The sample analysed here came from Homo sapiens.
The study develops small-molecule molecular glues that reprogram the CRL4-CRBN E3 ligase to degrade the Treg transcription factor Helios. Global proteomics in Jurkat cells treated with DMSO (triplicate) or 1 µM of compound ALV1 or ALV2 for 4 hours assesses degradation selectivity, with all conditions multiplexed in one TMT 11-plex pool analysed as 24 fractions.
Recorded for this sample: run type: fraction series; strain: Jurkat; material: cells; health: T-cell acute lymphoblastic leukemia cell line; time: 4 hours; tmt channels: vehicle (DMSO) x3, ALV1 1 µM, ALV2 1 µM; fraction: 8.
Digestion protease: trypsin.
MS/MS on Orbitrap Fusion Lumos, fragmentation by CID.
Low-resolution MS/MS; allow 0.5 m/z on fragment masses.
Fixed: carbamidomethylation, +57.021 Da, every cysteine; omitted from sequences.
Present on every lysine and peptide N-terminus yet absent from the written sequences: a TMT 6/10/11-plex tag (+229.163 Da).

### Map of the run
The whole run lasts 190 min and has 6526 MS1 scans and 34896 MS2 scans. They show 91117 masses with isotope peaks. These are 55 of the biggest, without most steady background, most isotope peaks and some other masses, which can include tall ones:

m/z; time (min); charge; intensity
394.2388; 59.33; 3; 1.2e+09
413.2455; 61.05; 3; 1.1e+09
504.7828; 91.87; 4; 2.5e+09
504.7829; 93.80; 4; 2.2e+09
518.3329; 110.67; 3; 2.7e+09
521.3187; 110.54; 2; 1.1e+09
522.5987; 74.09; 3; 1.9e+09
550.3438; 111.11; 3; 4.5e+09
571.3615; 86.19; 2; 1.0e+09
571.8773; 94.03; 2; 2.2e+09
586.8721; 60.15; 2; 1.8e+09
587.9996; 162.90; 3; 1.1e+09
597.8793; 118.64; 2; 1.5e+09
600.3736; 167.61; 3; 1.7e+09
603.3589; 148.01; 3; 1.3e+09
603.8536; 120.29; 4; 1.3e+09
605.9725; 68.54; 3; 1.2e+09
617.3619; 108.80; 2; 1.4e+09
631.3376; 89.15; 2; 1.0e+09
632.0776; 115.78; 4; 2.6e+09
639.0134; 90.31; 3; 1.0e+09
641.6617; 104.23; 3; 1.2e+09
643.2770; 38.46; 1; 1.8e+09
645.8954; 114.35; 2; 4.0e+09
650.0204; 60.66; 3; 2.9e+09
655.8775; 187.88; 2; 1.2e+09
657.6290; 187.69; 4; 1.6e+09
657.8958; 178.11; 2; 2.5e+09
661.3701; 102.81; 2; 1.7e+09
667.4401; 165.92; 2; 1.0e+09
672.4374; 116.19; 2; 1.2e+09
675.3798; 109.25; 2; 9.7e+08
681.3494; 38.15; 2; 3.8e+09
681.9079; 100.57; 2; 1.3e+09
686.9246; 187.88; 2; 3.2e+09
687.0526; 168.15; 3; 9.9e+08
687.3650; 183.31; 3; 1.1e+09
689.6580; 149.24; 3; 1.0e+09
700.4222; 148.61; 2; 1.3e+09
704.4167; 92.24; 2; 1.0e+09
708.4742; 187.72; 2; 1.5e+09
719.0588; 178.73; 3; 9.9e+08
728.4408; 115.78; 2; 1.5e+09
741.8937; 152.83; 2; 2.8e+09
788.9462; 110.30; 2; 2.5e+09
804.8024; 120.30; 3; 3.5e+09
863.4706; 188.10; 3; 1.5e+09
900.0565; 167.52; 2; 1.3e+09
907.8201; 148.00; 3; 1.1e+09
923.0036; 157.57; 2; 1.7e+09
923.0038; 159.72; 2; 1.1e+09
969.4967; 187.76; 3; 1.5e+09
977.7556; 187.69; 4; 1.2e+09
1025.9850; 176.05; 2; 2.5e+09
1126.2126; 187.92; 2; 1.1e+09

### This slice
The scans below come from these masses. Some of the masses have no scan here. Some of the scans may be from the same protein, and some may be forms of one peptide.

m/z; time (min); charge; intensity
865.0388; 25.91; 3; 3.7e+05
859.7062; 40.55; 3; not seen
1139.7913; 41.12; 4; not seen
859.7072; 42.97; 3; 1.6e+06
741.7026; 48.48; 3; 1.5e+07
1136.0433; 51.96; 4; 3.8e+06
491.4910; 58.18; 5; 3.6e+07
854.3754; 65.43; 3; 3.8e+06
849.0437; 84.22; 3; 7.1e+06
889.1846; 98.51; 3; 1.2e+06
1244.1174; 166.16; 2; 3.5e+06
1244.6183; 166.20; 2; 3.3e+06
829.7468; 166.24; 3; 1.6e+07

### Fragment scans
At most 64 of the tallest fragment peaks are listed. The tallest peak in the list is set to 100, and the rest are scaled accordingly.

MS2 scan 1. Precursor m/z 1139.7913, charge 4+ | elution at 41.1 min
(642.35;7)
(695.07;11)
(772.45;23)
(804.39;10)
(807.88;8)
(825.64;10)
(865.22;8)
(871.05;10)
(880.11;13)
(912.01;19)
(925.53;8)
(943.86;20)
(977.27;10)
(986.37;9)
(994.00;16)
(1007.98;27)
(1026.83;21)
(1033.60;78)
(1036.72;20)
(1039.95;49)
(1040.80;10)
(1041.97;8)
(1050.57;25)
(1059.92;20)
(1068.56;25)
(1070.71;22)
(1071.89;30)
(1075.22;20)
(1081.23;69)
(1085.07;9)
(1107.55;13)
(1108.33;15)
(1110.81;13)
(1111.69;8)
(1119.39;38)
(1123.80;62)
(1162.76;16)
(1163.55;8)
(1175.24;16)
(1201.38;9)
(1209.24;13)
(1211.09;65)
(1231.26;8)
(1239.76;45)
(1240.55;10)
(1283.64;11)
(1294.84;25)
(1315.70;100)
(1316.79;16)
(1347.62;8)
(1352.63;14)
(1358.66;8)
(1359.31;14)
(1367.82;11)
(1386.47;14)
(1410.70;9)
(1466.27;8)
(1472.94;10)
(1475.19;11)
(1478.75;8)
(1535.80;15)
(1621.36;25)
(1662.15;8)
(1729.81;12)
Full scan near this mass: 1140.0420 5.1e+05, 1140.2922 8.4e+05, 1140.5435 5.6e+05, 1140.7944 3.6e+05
Candidate: M[Oxidation]RPQPYGGTNPYSQQQGPPSGPQQGHGYPGQPYGSQTPQR
Match confidence: 90%
Source protein: AT-rich interactive domain-containing protein 1A (ARID1A, O14497)
Annotation:
(642.35;7) <none>
(695.07;11) <none>
(772.45;23) <none>
(804.39;10) <b12++>
(807.88;8) <y23+++>
(825.64;10) <none>
(865.22;8) <none>
(871.05;10) <none>
(880.11;13) <none>
(912.01;19) <b14++>
(925.53;8) <none>
(943.86;20) <none>
(977.27;10) <none>
(986.37;9) <none>
(994.00;16) <none>
(1007.98;27) <b26+++>
(1026.83;21) <none>
(1033.60;78) <y9+>
(1036.72;20) <none>
(1039.95;49) <b16++>
(1040.80;10) <none>
(1041.97;8) <none>
(1050.57;25) <none>
(1059.92;20) <none>
(1068.56;25) <b17++>
(1070.71;22) <y20++ or y30+++>
(1071.89;30) <none>
(1075.22;20) <none>
(1081.23;69) <b28+++>
(1085.07;9) <none>
(1107.55;13) <none>
(1108.33;15) <none>
(1110.81;13) <none>
(1111.69;8) <none>
(1119.39;38) <none>
(1123.80;62) <none>
(1162.76;16) <y22++>
(1163.55;8) <none>
(1175.24;16) <none>
(1201.38;9) <none>
(1209.24;13) <b20++>
(1211.09;65) <y23++>
(1231.26;8) <none>
(1239.76;45) <y24++>
(1240.55;10) <none>
(1283.64;11) <none>
(1294.84;25) <y25-H2O++>
(1315.70;100) <y12+>
(1316.79;16) <y12+ M+1>
(1347.62;8) <b10+>
(1352.63;14) <none>
(1358.66;8) <y26-H2O++>
(1359.31;14) <none>
(1367.82;11) <y26++>
(1386.47;14) <b37+++>
(1410.70;9) <none>
(1466.27;8) <none>
(1472.94;10) <none>
(1475.19;11) <y28++>
(1478.75;8) <y13+>
(1535.80;15) <y14+>
(1621.36;25) <b28++>
(1662.15;8) <y31++>
(1729.81;12) <y16+>

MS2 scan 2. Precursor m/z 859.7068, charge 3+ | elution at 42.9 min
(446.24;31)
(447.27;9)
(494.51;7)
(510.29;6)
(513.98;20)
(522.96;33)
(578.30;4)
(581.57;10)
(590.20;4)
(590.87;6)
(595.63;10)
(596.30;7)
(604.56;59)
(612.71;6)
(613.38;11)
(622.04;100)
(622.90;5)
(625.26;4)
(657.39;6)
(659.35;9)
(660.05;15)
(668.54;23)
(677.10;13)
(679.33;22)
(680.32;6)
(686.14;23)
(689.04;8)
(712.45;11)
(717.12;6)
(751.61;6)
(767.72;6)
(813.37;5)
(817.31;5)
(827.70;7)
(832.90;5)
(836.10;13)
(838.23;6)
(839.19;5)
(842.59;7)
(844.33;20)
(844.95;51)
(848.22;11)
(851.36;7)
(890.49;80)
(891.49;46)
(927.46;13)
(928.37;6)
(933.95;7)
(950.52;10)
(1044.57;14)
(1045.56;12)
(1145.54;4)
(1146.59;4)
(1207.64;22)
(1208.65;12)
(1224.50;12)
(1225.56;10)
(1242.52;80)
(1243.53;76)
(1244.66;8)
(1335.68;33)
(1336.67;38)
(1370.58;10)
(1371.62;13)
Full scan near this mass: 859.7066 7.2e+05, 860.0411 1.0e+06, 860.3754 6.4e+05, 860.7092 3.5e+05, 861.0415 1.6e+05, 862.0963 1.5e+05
Candidate: NSM[Oxidation]TPNPGYQPSMNTSDMM[Oxidation]GR
Match confidence: 50%
Other possibilities: NSM[Oxidation]TPNPGYQPSMNTSDM[Oxidation]MGR (prob. 45%)
Source protein: AT-rich interactive domain-containing protein 1A (ARID1A, O14497)
Annotation (best match):
(446.24;31) <none>
(447.27;9) <none>
(494.51;7) <none>
(510.29;6) <y4+>
(513.98;20) <none>
(522.96;33) <b8++>
(578.30;4) <b3+>
(581.57;10) <none>
(590.20;4) <none>
(590.87;6) <none>
(595.63;10) <none>
(596.30;7) <none>
(604.56;59) <b9++>
(612.71;6) <none>
(613.38;11) <none>
(622.04;100) <y11++>
(622.90;5) <none>
(625.26;4) <y5+>
(657.39;6) <none>
(659.35;9) <b10-H2O++>
(660.05;15) <none>
(668.54;23) <b10++>
(677.10;13) <none>
(679.33;22) <b4+>
(680.32;6) <b4+ M+1>
(686.14;23) <y12++>
(689.04;8) <none>
(712.45;11) <y6+>
(717.12;6) <b11++>
(751.61;6) <b12-H2O++>
(767.72;6) <none>
(813.37;5) <y7+>
(817.31;5) <none>
(827.70;7) <none>
(832.90;5) <none>
(836.10;13) <none>
(838.23;6) <none>
(839.19;5) <none>
(842.59;7) <none>
(844.33;20) <y15++>
(844.95;51) <none>
(848.22;11) <none>
(851.36;7) <none>
(890.49;80) <b6+>
(891.49;46) <b6+ M+1>
(927.46;13) <y8+>
(928.37;6) <y8+ M+1>
(933.95;7) <none>
(950.52;10) <none>
(1044.57;14) <b8+>
(1045.56;12) <b8+ M+1>
(1145.54;4) <y10+>
(1146.59;4) <y10+ M+1>
(1207.64;22) <b9+>
(1208.65;12) <b9+ M+1>
(1224.50;12) <y11-H2O+>
(1225.56;10) <y11-H2O+ M+1>
(1242.52;80) <y11+>
(1243.53;76) <y11+ M+1>
(1244.66;8) <none>
(1335.68;33) <b10+>
(1336.67;38) <none>
(1370.58;10) <y12+>
(1371.62;13) <none>

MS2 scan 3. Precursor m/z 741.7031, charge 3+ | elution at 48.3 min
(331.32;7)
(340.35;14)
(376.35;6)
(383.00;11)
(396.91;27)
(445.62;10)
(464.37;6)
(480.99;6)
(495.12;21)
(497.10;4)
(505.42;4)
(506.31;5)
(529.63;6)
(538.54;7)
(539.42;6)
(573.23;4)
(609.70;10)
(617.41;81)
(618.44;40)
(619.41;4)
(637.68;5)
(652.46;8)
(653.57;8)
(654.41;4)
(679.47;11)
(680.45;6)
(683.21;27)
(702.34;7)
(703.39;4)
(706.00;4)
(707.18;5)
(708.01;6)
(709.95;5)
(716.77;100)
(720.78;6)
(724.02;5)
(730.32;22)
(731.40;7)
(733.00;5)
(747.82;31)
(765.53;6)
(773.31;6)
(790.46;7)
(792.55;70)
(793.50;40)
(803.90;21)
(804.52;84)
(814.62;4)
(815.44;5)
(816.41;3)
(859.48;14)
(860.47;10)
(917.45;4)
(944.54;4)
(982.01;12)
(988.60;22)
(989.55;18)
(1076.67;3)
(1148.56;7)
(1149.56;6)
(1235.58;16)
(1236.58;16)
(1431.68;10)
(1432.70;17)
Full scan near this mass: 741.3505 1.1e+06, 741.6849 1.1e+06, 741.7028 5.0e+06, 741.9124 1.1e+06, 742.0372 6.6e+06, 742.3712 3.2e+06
Candidate: PHSQIPVSCEELPEESR
Match confidence: 99%
Source protein: Integrin alpha-L (ITGAL, P20701)
Annotation:
(331.32;7) <none>
(340.35;14) <b4++>
(376.35;6) <none>
(383.00;11) <none>
(396.91;27) <b5++>
(445.62;10) <b6++>
(464.37;6) <b2+>
(480.99;6) <none>
(495.12;21) <y8++ or b7++>
(497.10;4) <none>
(505.42;4) <none>
(506.31;5) <none>
(529.63;6) <none>
(538.54;7) <b8++>
(539.42;6) <none>
(573.23;4) <none>
(609.70;10) <none>
(617.41;81) <y5+>
(618.44;40) <none>
(619.41;4) <none>
(637.68;5) <none>
(652.46;8) <none>
(653.57;8) <none>
(654.41;4) <none>
(679.47;11) <b4+>
(680.45;6) <b4+ M+1>
(683.21;27) <b10++>
(702.34;7) <none>
(703.39;4) <none>
(706.00;4) <none>
(707.18;5) <none>
(708.01;6) <none>
(709.95;5) <none>
(716.77;100) <y12++>
(720.78;6) <none>
(724.02;5) <none>
(730.32;22) <y6+>
(731.40;7) <y6+ M+1>
(733.00;5) <none>
(747.82;31) <b11++>
(765.53;6) <none>
(773.31;6) <none>
(790.46;7) <none>
(792.55;70) <b5+>
(793.50;40) <b5+ M+1>
(803.90;21) <b12++>
(804.52;84) <none>
(814.62;4) <none>
(815.44;5) <none>
(816.41;3) <none>
(859.48;14) <y7+>
(860.47;10) <none>
(917.45;4) <none>
(944.54;4) <none>
(982.01;12) <none>
(988.60;22) <b7+ or y8+>
(989.55;18) <none>
(1076.67;3) <none>
(1148.56;7) <y9+>
(1149.56;6) <y9+ M+1>
(1235.58;16) <y10+>
(1236.58;16) <y10+ M+1>
(1431.68;10) <y12+>
(1432.70;17) <none>

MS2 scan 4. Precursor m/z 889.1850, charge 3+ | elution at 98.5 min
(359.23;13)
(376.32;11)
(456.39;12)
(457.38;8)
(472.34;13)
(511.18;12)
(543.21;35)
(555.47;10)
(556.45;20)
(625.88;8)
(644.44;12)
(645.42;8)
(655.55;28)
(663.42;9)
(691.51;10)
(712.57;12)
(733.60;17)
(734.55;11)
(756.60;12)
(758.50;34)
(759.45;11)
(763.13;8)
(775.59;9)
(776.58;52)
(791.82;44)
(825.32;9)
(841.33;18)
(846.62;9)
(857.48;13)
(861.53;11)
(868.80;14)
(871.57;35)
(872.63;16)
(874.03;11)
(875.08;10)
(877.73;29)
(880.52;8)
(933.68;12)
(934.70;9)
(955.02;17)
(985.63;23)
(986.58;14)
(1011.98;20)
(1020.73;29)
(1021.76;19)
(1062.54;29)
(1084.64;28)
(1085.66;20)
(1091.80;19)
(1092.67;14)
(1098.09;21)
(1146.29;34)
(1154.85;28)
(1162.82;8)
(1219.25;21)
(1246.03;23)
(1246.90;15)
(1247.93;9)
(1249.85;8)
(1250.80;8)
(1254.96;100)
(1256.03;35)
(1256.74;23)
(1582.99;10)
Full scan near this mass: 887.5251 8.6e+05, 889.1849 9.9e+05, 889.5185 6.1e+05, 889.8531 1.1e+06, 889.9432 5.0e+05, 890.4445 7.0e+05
Candidate: ELATNLNVGTSSSAASSLKK
Match confidence: 99%
Source protein: AT-rich interactive domain-containing protein 1A (ARID1A, O14497) (or a close relative)
Annotation:
(359.23;13) <b1+>
(376.32;11) <y1+>
(456.39;12) <none>
(457.38;8) <none>
(472.34;13) <b2+>
(511.18;12) <none>
(543.21;35) <b3+ or b8++>
(555.47;10) <none>
(556.45;20) <none>
(625.88;8) <none>
(644.44;12) <b4+>
(645.42;8) <none>
(655.55;28) <none>
(663.42;9) <none>
(691.51;10) <none>
(712.57;12) <y10++>
(733.60;17) <y2+>
(734.55;11) <none>
(756.60;12) <none>
(758.50;34) <b5+>
(759.45;11) <b5+ M+1>
(763.13;8) <y11++>
(775.59;9) <none>
(776.58;52) <none>
(791.82;44) <y12++>
(825.32;9) <none>
(841.33;18) <y13++>
(846.62;9) <y3+>
(857.48;13) <none>
(861.53;11) <none>
(868.80;14) <none>
(871.57;35) <b6+>
(872.63;16) <b6+ M+1>
(874.03;11) <none>
(875.08;10) <none>
(877.73;29) <none>
(880.52;8) <none>
(933.68;12) <y4+>
(934.70;9) <y4+ M+1>
(955.02;17) <y15++>
(985.63;23) <b7+>
(986.58;14) <b7+ M+1>
(1011.98;20) <y16++>
(1020.73;29) <y5+>
(1021.76;19) <y5+ M+1>
(1062.54;29) <y17++>
(1084.64;28) <b8+>
(1085.66;20) <b8+ M+1>
(1091.80;19) <y6+>
(1092.67;14) <y6+ M+1>
(1098.09;21) <y18++>
(1146.29;34) <none>
(1154.85;28) <none>
(1162.82;8) <y7+>
(1219.25;21) <none>
(1246.03;23) <none>
(1246.90;15) <none>
(1247.93;9) <none>
(1249.85;8) <y8+>
(1250.80;8) <none>
(1254.96;100) <none>
(1256.03;35) <none>
(1256.74;23) <none>
(1582.99;10) <none>

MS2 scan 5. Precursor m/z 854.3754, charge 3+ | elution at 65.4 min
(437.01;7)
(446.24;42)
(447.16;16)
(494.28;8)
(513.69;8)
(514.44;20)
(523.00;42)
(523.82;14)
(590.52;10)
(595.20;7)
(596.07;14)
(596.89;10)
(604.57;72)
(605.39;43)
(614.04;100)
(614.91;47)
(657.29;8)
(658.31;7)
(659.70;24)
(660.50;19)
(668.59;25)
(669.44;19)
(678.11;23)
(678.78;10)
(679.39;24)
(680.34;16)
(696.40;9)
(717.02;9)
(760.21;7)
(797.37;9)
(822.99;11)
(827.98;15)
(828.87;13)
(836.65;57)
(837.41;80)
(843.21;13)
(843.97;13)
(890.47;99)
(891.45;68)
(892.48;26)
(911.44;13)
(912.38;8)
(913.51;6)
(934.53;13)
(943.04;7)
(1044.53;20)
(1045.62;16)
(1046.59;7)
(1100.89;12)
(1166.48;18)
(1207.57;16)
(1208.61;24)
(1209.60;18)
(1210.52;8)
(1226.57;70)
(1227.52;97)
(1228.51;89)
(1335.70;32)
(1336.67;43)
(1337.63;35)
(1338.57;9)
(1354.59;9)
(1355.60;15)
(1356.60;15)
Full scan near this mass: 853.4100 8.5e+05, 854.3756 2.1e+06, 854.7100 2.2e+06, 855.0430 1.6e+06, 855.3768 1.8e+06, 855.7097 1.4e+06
Candidate: NSM[Oxidation]TPNPGYQPSMNTSDMMGR
Match confidence: 90%
Source protein: AT-rich interactive domain-containing protein 1A (ARID1A, O14497)
Annotation:
(437.01;7) <none>
(446.24;42) <none>
(447.16;16) <none>
(494.28;8) <y4+>
(513.69;8) <none>
(514.44;20) <none>
(523.00;42) <b8++>
(523.82;14) <none>
(590.52;10) <none>
(595.20;7) <none>
(596.07;14) <none>
(596.89;10) <none>
(604.57;72) <none>
(605.39;43) <none>
(614.04;100) <y11++>
(614.91;47) <none>
(657.29;8) <none>
(658.31;7) <none>
(659.70;24) <none>
(660.50;19) <none>
(668.59;25) <b10++>
(669.44;19) <none>
(678.11;23) <y12++>
(678.78;10) <none>
(679.39;24) <b4+>
(680.34;16) <none>
(696.40;9) <y6+>
(717.02;9) <b11++>
(760.21;7) <none>
(797.37;9) <y7+>
(822.99;11) <none>
(827.98;15) <none>
(828.87;13) <none>
(836.65;57) <y15++>
(837.41;80) <none>
(843.21;13) <none>
(843.97;13) <none>
(890.47;99) <b6+>
(891.45;68) <b6+ M+1>
(892.48;26) <none>
(911.44;13) <y8+>
(912.38;8) <y8+ M+1>
(913.51;6) <none>
(934.53;13) <none>
(943.04;7) <none>
(1044.53;20) <b8+>
(1045.62;16) <b8+ M+1>
(1046.59;7) <none>
(1100.89;12) <none>
(1166.48;18) <none>
(1207.57;16) <b9+>
(1208.61;24) <none>
(1209.60;18) <none>
(1210.52;8) <none>
(1226.57;70) <y11+>
(1227.52;97) <none>
(1228.51;89) <none>
(1335.70;32) <b10+>
(1336.67;43) <none>
(1337.63;35) <none>
(1338.57;9) <none>
(1354.59;9) <y12+>
(1355.60;15) <none>
(1356.60;15) <none>

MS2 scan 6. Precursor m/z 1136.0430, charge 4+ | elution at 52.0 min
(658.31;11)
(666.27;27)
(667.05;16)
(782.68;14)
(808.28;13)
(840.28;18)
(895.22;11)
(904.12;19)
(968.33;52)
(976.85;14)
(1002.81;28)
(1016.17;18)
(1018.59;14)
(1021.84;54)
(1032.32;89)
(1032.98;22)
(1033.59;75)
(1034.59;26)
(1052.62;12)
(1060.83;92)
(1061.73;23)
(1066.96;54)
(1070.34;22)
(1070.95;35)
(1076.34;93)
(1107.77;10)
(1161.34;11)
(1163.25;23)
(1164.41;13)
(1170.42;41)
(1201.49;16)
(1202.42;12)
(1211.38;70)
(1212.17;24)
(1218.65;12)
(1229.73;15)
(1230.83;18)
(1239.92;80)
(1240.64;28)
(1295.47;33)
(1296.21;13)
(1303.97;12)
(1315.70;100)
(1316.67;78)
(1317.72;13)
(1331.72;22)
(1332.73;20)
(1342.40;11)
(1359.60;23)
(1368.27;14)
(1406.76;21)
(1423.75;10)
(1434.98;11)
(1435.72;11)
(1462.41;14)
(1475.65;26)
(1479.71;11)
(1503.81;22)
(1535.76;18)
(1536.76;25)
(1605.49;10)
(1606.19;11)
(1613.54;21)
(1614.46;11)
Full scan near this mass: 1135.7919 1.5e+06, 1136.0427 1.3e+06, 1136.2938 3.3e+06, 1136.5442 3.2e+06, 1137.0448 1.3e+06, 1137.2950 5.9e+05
Candidate: MRPQPYGGTNPYSQQQGPPSGPQQGHGYPGQPYGSQTPQR as its M+1 isotope
Match confidence: 45%
Other possibilities: MRPQPYGGTN[Deamidated]PYSQQQGPPSGPQQGHGYPGQPYGSQTPQR (prob. 10%); MRPQPYGGTNPYSQQ[Deamidated]QGPPSGPQQGHGYPGQPYGSQTPQR (prob. 5%); MRPQPYGGTNPYSQQQGPPSGPQQ[Deamidated]GHGYPGQPYGSQTPQR (prob. 5%)
Source protein: AT-rich interactive domain-containing protein 1A (ARID1A, O14497), if the peptide is right
Annotation (best match):
(658.31;11) <none>
(666.27;27) <none>
(667.05;16) <none>
(782.68;14) <none>
(808.28;13) <none>
(840.28;18) <b13++>
(895.22;11) <none>
(904.12;19) <b14++>
(968.33;52) <b15++>
(976.85;14) <none>
(1002.81;28) <b26+++ or b6+>
(1016.17;18) <none>
(1018.59;14) <none>
(1021.84;54) <b27+++>
(1032.32;89) <b16++>
(1032.98;22) <none>
(1033.59;75) <y9+>
(1034.59;26) <y9+ M+1>
(1052.62;12) <none>
(1060.83;92) <b17++>
(1061.73;23) <none>
(1066.96;54) <none>
(1070.34;22) <none>
(1070.95;35) <y20++ or y30+++>
(1076.34;93) <b28+++>
(1107.77;10) <none>
(1161.34;11) <none>
(1163.25;23) <none>
(1164.41;13) <none>
(1170.42;41) <none>
(1201.49;16) <b20++ or y11-NH3+>
(1202.42;12) <none>
(1211.38;70) <y23++>
(1212.17;24) <none>
(1218.65;12) <y11+>
(1229.73;15) <b21++>
(1230.83;18) <none>
(1239.92;80) <y24++>
(1240.64;28) <none>
(1295.47;33) <none>
(1296.21;13) <none>
(1303.97;12) <none>
(1315.70;100) <y12+>
(1316.67;78) <y12+ M+1>
(1317.72;13) <none>
(1331.72;22) <b10+>
(1332.73;20) <b10+ M+1>
(1342.40;11) <b23++ or y38+++>
(1359.60;23) <none>
(1368.27;14) <none>
(1406.76;21) <none>
(1423.75;10) <none>
(1434.98;11) <b25++>
(1435.72;11) <none>
(1462.41;14) <none>
(1475.65;26) <y28++>
(1479.71;11) <none>
(1503.81;22) <none>
(1535.76;18) <y14+>
(1536.76;25) <none>
(1605.49;10) <y30++>
(1606.19;11) <none>
(1613.54;21) <b28++>
(1614.46;11) <none>

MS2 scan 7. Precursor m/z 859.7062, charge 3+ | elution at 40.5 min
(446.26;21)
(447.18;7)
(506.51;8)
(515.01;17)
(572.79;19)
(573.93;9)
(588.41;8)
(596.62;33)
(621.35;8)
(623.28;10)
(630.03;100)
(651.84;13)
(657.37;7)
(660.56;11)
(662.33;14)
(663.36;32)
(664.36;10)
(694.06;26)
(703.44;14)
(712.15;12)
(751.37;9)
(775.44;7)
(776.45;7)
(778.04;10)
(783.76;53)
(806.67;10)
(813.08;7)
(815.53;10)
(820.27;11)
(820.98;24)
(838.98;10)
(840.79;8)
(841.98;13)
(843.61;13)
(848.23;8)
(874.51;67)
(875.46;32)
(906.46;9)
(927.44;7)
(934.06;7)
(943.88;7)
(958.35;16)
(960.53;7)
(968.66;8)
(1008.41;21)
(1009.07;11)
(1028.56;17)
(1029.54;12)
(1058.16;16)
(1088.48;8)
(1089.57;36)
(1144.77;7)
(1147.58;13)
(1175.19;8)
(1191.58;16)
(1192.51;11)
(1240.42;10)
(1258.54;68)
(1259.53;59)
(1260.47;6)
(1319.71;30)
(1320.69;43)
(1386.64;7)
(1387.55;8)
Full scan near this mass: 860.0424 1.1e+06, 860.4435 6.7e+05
Candidate: NSMTPNPGYQPSM[Oxidation]NTSDM[Oxidation]MGR
Match confidence: 45%
Other possibilities: NSMTPNPGYQPSM[Oxidation]NTSDMM[Oxidation]GR (prob. 45%)
Source protein: AT-rich interactive domain-containing protein 1A (ARID1A, O14497)
Annotation (best match):
(446.26;21) <none>
(447.18;7) <none>
(506.51;8) <none>
(515.01;17) <none>
(572.79;19) <none>
(573.93;9) <none>
(588.41;8) <none>
(596.62;33) <none>
(621.35;8) <none>
(623.28;10) <none>
(630.03;100) <y11++>
(651.84;13) <none>
(657.37;7) <none>
(660.56;11) <b10++>
(662.33;14) <none>
(663.36;32) <b4+>
(664.36;10) <b4+ M+1>
(694.06;26) <y12++>
(703.44;14) <none>
(712.15;12) <none>
(751.37;9) <none>
(775.44;7) <y13++>
(776.45;7) <none>
(778.04;10) <none>
(783.76;53) <none>
(806.67;10) <none>
(813.08;7) <none>
(815.53;10) <none>
(820.27;11) <none>
(820.98;24) <none>
(838.98;10) <none>
(840.79;8) <none>
(841.98;13) <none>
(843.61;13) <none>
(848.23;8) <none>
(874.51;67) <b6+>
(875.46;32) <b6+ M+1>
(906.46;9) <none>
(927.44;7) <y8+>
(934.06;7) <none>
(943.88;7) <none>
(958.35;16) <y17++>
(960.53;7) <none>
(968.66;8) <none>
(1008.41;21) <y18++>
(1009.07;11) <none>
(1028.56;17) <b8+>
(1029.54;12) <b8+ M+1>
(1058.16;16) <none>
(1088.48;8) <none>
(1089.57;36) <none>
(1144.77;7) <none>
(1147.58;13) <none>
(1175.19;8) <none>
(1191.58;16) <b9+>
(1192.51;11) <b9+ M+1>
(1240.42;10) <none>
(1258.54;68) <y11+>
(1259.53;59) <y11+ M+1>
(1260.47;6) <none>
(1319.71;30) <b10+>
(1320.69;43) <none>
(1386.64;7) <y12+>
(1387.55;8) <y12+ M+1>

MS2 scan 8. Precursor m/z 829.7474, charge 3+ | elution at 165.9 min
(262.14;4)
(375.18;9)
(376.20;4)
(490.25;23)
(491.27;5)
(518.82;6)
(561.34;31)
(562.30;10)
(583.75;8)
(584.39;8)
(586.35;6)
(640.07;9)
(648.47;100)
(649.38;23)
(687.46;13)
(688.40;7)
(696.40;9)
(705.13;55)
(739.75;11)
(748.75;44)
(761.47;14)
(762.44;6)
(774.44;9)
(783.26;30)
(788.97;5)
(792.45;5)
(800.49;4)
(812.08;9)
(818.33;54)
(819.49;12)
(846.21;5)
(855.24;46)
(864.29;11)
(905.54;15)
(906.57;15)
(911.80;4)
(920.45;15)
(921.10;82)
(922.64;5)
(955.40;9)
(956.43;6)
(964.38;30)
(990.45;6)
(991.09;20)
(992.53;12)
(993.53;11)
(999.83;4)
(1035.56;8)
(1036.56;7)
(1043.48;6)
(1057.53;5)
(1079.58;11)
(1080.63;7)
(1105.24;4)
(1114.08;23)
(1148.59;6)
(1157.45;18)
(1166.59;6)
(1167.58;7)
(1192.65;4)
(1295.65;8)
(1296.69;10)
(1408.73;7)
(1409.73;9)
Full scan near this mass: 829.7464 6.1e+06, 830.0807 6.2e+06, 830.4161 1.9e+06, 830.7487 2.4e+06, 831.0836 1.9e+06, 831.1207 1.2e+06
Candidate: QDLTSFNMELSSSGISADLSR
Match confidence: 99%
Source protein: Integrin alpha-L (ITGAL, P20701)
Annotation:
(262.14;4) <y2+>
(375.18;9) <y3+>
(376.20;4) <none>
(490.25;23) <y4+>
(491.27;5) <y4+ M+1>
(518.82;6) <none>
(561.34;31) <y5+>
(562.30;10) <y5+ M+1>
(583.75;8) <none>
(584.39;8) <none>
(586.35;6) <b3+>
(640.07;9) <none>
(648.47;100) <y6+>
(649.38;23) <y6+ M+1>
(687.46;13) <b4+>
(688.40;7) <b4+ M+1>
(696.40;9) <none>
(705.13;55) <b10++>
(739.75;11) <none>
(748.75;44) <b11++>
(761.47;14) <y7+>
(762.44;6) <y7+ M+1>
(774.44;9) <b5+>
(783.26;30) <none>
(788.97;5) <none>
(792.45;5) <none>
(800.49;4) <y8-H2O+>
(812.08;9) <none>
(818.33;54) <y8+>
(819.49;12) <y8+ M+1>
(846.21;5) <none>
(855.24;46) <b14-H2O++>
(864.29;11) <b14++>
(905.54;15) <y9+>
(906.57;15) <none>
(911.80;4) <none>
(920.45;15) <b15++>
(921.10;82) <none>
(922.64;5) <none>
(955.40;9) <none>
(956.43;6) <none>
(964.38;30) <b16++>
(990.45;6) <b17-H2O++>
(991.09;20) <none>
(992.53;12) <y10+>
(993.53;11) <none>
(999.83;4) <none>
(1035.56;8) <b7+>
(1036.56;7) <none>
(1043.48;6) <none>
(1057.53;5) <none>
(1079.58;11) <y11+>
(1080.63;7) <y11+ M+1>
(1105.24;4) <none>
(1114.08;23) <none>
(1148.59;6) <none>
(1157.45;18) <b20++>
(1166.59;6) <b8+>
(1167.58;7) <none>
(1192.65;4) <y12+>
(1295.65;8) <b9+>
(1296.69;10) <none>
(1408.73;7) <b10+>
(1409.73;9) <none>

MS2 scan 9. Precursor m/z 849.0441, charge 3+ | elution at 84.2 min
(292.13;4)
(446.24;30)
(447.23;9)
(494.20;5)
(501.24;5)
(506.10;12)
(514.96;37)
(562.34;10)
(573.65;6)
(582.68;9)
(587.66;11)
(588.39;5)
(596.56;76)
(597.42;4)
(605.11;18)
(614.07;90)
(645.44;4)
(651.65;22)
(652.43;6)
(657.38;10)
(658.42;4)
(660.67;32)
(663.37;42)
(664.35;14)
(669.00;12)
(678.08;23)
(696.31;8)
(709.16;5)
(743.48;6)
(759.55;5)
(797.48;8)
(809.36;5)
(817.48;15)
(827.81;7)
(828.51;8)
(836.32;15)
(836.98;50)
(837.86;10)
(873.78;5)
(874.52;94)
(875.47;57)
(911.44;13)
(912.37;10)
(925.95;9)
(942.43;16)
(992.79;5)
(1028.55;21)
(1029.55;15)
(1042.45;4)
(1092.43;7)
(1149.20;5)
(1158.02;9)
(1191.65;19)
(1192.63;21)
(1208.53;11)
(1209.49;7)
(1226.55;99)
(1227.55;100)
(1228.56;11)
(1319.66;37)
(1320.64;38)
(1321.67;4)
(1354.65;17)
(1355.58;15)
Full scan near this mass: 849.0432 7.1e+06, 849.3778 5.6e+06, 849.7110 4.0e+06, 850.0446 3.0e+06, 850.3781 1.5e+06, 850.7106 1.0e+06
Against scan 5, the neutral mass is about 15.99 Da lighter. Shared peaks include scan 5's y6+, y7+, y8+, y11+, y11++, y12+, y12++ and y15++. Moved by the same mass, divided by the ion's charge: scan 5's b4+ to 663.37, b6+ to 874.52, b8+ to 1028.55, b8++ to 514.96, b9+ to 1191.65.
Candidate: NSMTPNPGYQPSMNTSDMMGR
Match confidence: 99%
Source protein: AT-rich interactive domain-containing protein 1A (ARID1A, O14497)
Annotation:
(292.13;4) <none>
(446.24;30) <none>
(447.23;9) <none>
(494.20;5) <y4+>
(501.24;5) <none>
(506.10;12) <none>
(514.96;37) <b8++>
(562.34;10) <b3+>
(573.65;6) <none>
(582.68;9) <none>
(587.66;11) <none>
(588.39;5) <none>
(596.56;76) <b9++>
(597.42;4) <none>
(605.11;18) <none>
(614.07;90) <y11++>
(645.44;4) <b4-H2O+>
(651.65;22) <b10-H2O++>
(652.43;6) <none>
(657.38;10) <none>
(658.42;4) <none>
(660.67;32) <b10++>
(663.37;42) <b4+>
(664.35;14) <b4+ M+1>
(669.00;12) <y12-H2O++>
(678.08;23) <y12++>
(696.31;8) <y6+>
(709.16;5) <b11++>
(743.48;6) <none>
(759.55;5) <y13++>
(797.48;8) <y7+>
(809.36;5) <none>
(817.48;15) <none>
(827.81;7) <none>
(828.51;8) <none>
(836.32;15) <y15++>
(836.98;50) <none>
(837.86;10) <none>
(873.78;5) <none>
(874.52;94) <b6+>
(875.47;57) <b6+ M+1>
(911.44;13) <y8+>
(912.37;10) <y8+ M+1>
(925.95;9) <none>
(942.43;16) <none>
(992.79;5) <y18++>
(1028.55;21) <b8+>
(1029.55;15) <b8+ M+1>
(1042.45;4) <y9+>
(1092.43;7) <none>
(1149.20;5) <none>
(1158.02;9) <none>
(1191.65;19) <b9+>
(1192.63;21) <none>
(1208.53;11) <y11-H2O+>
(1209.49;7) <none>
(1226.55;99) <y11+>
(1227.55;100) <none>
(1228.56;11) <none>
(1319.66;37) <b10+>
(1320.64;38) <b10+ M+1>
(1321.67;4) <none>
(1354.65;17) <y12+>
(1355.58;15) <y12+ M+1>

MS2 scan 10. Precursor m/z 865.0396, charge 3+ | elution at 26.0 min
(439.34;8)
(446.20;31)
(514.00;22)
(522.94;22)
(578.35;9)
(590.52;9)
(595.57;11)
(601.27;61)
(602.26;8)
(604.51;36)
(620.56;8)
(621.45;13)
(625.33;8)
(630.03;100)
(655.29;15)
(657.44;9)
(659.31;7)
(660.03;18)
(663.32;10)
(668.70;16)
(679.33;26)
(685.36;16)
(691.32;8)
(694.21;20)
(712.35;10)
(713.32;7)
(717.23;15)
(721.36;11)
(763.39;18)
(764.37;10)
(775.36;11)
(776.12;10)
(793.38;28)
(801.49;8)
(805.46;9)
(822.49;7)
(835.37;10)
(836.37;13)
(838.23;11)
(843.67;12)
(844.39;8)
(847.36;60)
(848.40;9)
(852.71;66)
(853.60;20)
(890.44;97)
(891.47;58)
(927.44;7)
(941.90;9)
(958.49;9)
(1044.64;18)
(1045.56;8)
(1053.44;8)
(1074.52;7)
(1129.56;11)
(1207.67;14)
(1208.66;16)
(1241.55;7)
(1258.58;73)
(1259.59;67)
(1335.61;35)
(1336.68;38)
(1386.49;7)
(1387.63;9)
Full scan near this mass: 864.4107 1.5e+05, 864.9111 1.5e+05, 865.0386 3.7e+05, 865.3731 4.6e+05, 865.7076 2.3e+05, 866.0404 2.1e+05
Candidate: NSM[Oxidation]TPNPGYQPSM[Dioxidation]NTSDMMGR
Match confidence: 15%
Other possibilities: NSM[Oxidation]TPNPGYQPSMNTSDMM[Dioxidation]GR (prob. 10%); NSM[Oxidation]TPNPGYQPSMNTSDM[Dioxidation]MGR (prob. 10%)
Source protein: AT-rich interactive domain-containing protein 1A (ARID1A, O14497), if the peptide is right
Annotation (best match):
(439.34;8) <none>
(446.20;31) <none>
(514.00;22) <none>
(522.94;22) <b8++>
(578.35;9) <b3+>
(590.52;9) <none>
(595.57;11) <none>
(601.27;61) <none>
(602.26;8) <none>
(604.51;36) <b9++>
(620.56;8) <none>
(621.45;13) <none>
(625.33;8) <none>
(630.03;100) <y11++>
(655.29;15) <none>
(657.44;9) <none>
(659.31;7) <b10-H2O++>
(660.03;18) <none>
(663.32;10) <none>
(668.70;16) <none>
(679.33;26) <b4+>
(685.36;16) <none>
(691.32;8) <none>
(694.21;20) <y12++>
(712.35;10) <none>
(713.32;7) <none>
(717.23;15) <none>
(721.36;11) <none>
(763.39;18) <none>
(764.37;10) <none>
(775.36;11) <y13++>
(776.12;10) <none>
(793.38;28) <none>
(801.49;8) <none>
(805.46;9) <none>
(822.49;7) <none>
(835.37;10) <none>
(836.37;13) <none>
(838.23;11) <none>
(843.67;12) <none>
(844.39;8) <none>
(847.36;60) <none>
(848.40;9) <none>
(852.71;66) <y15++>
(853.60;20) <none>
(890.44;97) <b6+>
(891.47;58) <b6+ M+1>
(927.44;7) <none>
(941.90;9) <none>
(958.49;9) <none>
(1044.64;18) <b8+>
(1045.56;8) <b8+ M+1>
(1053.44;8) <none>
(1074.52;7) <y9+>
(1129.56;11) <none>
(1207.67;14) <b9+>
(1208.66;16) <none>
(1241.55;7) <y11-NH3+>
(1258.58;73) <y11+>
(1259.59;67) <y11+ M+1>
(1335.61;35) <b10+>
(1336.68;38) <none>
(1386.49;7) <y12+>
(1387.63;9) <none>

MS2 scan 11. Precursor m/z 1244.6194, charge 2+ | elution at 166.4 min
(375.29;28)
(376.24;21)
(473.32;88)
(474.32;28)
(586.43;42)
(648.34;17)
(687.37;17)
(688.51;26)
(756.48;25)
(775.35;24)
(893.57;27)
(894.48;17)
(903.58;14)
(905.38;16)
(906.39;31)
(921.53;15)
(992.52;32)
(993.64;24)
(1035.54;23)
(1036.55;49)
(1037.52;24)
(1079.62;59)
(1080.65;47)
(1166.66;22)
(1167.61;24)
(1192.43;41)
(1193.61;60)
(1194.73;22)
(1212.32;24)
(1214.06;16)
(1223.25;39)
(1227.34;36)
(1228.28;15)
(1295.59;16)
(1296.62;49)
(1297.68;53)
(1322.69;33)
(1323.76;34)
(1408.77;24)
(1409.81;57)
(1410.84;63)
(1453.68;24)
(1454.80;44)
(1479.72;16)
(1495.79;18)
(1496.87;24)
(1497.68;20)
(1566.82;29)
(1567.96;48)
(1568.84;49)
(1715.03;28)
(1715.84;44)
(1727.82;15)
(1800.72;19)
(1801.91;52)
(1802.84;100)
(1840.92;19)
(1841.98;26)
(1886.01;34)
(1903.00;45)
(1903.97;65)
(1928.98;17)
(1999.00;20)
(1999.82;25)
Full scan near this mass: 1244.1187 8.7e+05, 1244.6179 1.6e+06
Candidate: QDLTSFNMELSSSGISADLSR as its M+1 isotope
Match confidence: 85%
Other possibilities: QDLTSFN[Deamidated]MELSSSGISADLSR (prob. 15%)
Source protein: Integrin alpha-L (ITGAL, P20701)
Annotation (best match):
(375.29;28) <y3+>
(376.24;21) <none>
(473.32;88) <b2+>
(474.32;28) <b2+ M+1>
(586.43;42) <b3+>
(648.34;17) <y6+>
(687.37;17) <b4+>
(688.51;26) <none>
(756.48;25) <b5-H2O+>
(775.35;24) <none>
(893.57;27) <a6+>
(894.48;17) <none>
(903.58;14) <b6-H2O+>
(905.38;16) <y9+>
(906.39;31) <none>
(921.53;15) <b6+>
(992.52;32) <y10+>
(993.64;24) <y10+ M+1>
(1035.54;23) <b7+>
(1036.55;49) <none>
(1037.52;24) <none>
(1079.62;59) <y11+>
(1080.65;47) <y11+ M+1>
(1166.66;22) <b8+>
(1167.61;24) <none>
(1192.43;41) <none>
(1193.61;60) <none>
(1194.73;22) <none>
(1212.32;24) <none>
(1214.06;16) <none>
(1223.25;39) <none>
(1227.34;36) <none>
(1228.28;15) <none>
(1295.59;16) <b9+>
(1296.62;49) <none>
(1297.68;53) <none>
(1322.69;33) <none>
(1323.76;34) <none>
(1408.77;24) <b10+>
(1409.81;57) <none>
(1410.84;63) <none>
(1453.68;24) <none>
(1454.80;44) <none>
(1479.72;16) <none>
(1495.79;18) <b11+>
(1496.87;24) <none>
(1497.68;20) <none>
(1566.82;29) <y15+>
(1567.96;48) <none>
(1568.84;49) <none>
(1715.03;28) <none>
(1715.84;44) <none>
(1727.82;15) <none>
(1800.72;19) <none>
(1801.91;52) <none>
(1802.84;100) <none>
(1840.92;19) <none>
(1841.98;26) <none>
(1886.01;34) <none>
(1903.00;45) <none>
(1903.97;65) <none>
(1928.98;17) <none>
(1999.00;20) <none>
(1999.82;25) <none>

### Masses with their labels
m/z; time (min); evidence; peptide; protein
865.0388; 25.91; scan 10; NSM[Oxidation]TPNPGYQPSM[Dioxidation]NTSDMMGR (only a guess); ARID1A, if the peptide is right
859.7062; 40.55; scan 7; NSMTPNPGYQPSM[Oxidation]NTSDM[Oxidation]MGR (site uncertain); ARID1A
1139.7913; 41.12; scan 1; M[Oxidation]RPQPYGGTNPYSQQQGPPSGPQQGHGYPGQPYGSQTPQR; ARID1A
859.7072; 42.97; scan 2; NSM[Oxidation]TPNPGYQPSMNTSDMM[Oxidation]GR (site uncertain); ARID1A
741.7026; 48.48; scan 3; PHSQIPVSCEELPEESR; ITGAL
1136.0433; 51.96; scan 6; MRPQPYGGTNPYSQQQGPPSGPQQGHGYPGQPYGSQTPQR as its M+1 isotope (only a guess); ARID1A, if the peptide is right
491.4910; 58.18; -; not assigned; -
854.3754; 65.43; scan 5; NSM[Oxidation]TPNPGYQPSMNTSDMMGR; ARID1A
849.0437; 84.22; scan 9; NSMTPNPGYQPSMNTSDMMGR; ARID1A
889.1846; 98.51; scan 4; ELATNLNVGTSSSAASSLKK; ARID1A (or a close relative)
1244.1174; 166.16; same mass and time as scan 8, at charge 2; QDLTSFNMELSSSGISADLSR; ITGAL
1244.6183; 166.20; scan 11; QDLTSFNMELSSSGISADLSR as its M+1 isotope; ITGAL
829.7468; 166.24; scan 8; QDLTSFNMELSSSGISADLSR; ITGAL

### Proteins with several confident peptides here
- Scans 1, 2, 4, 5, 7 and 9: 3 peptides of AT-rich interactive domain-containing protein 1A (ARID1A, O14497). These scans cover residues 390-429, 1075-1094 and 1203-1223 of its 2285 residues. 1 of the peptides could also come from a close relative. Scans 6 and 10 may belong here too.
- Scans 3, 8 and 11: 2 peptides of Integrin alpha-L (ITGAL, P20701). These scans cover residues 340-360 and 837-853 of its 1170 residues.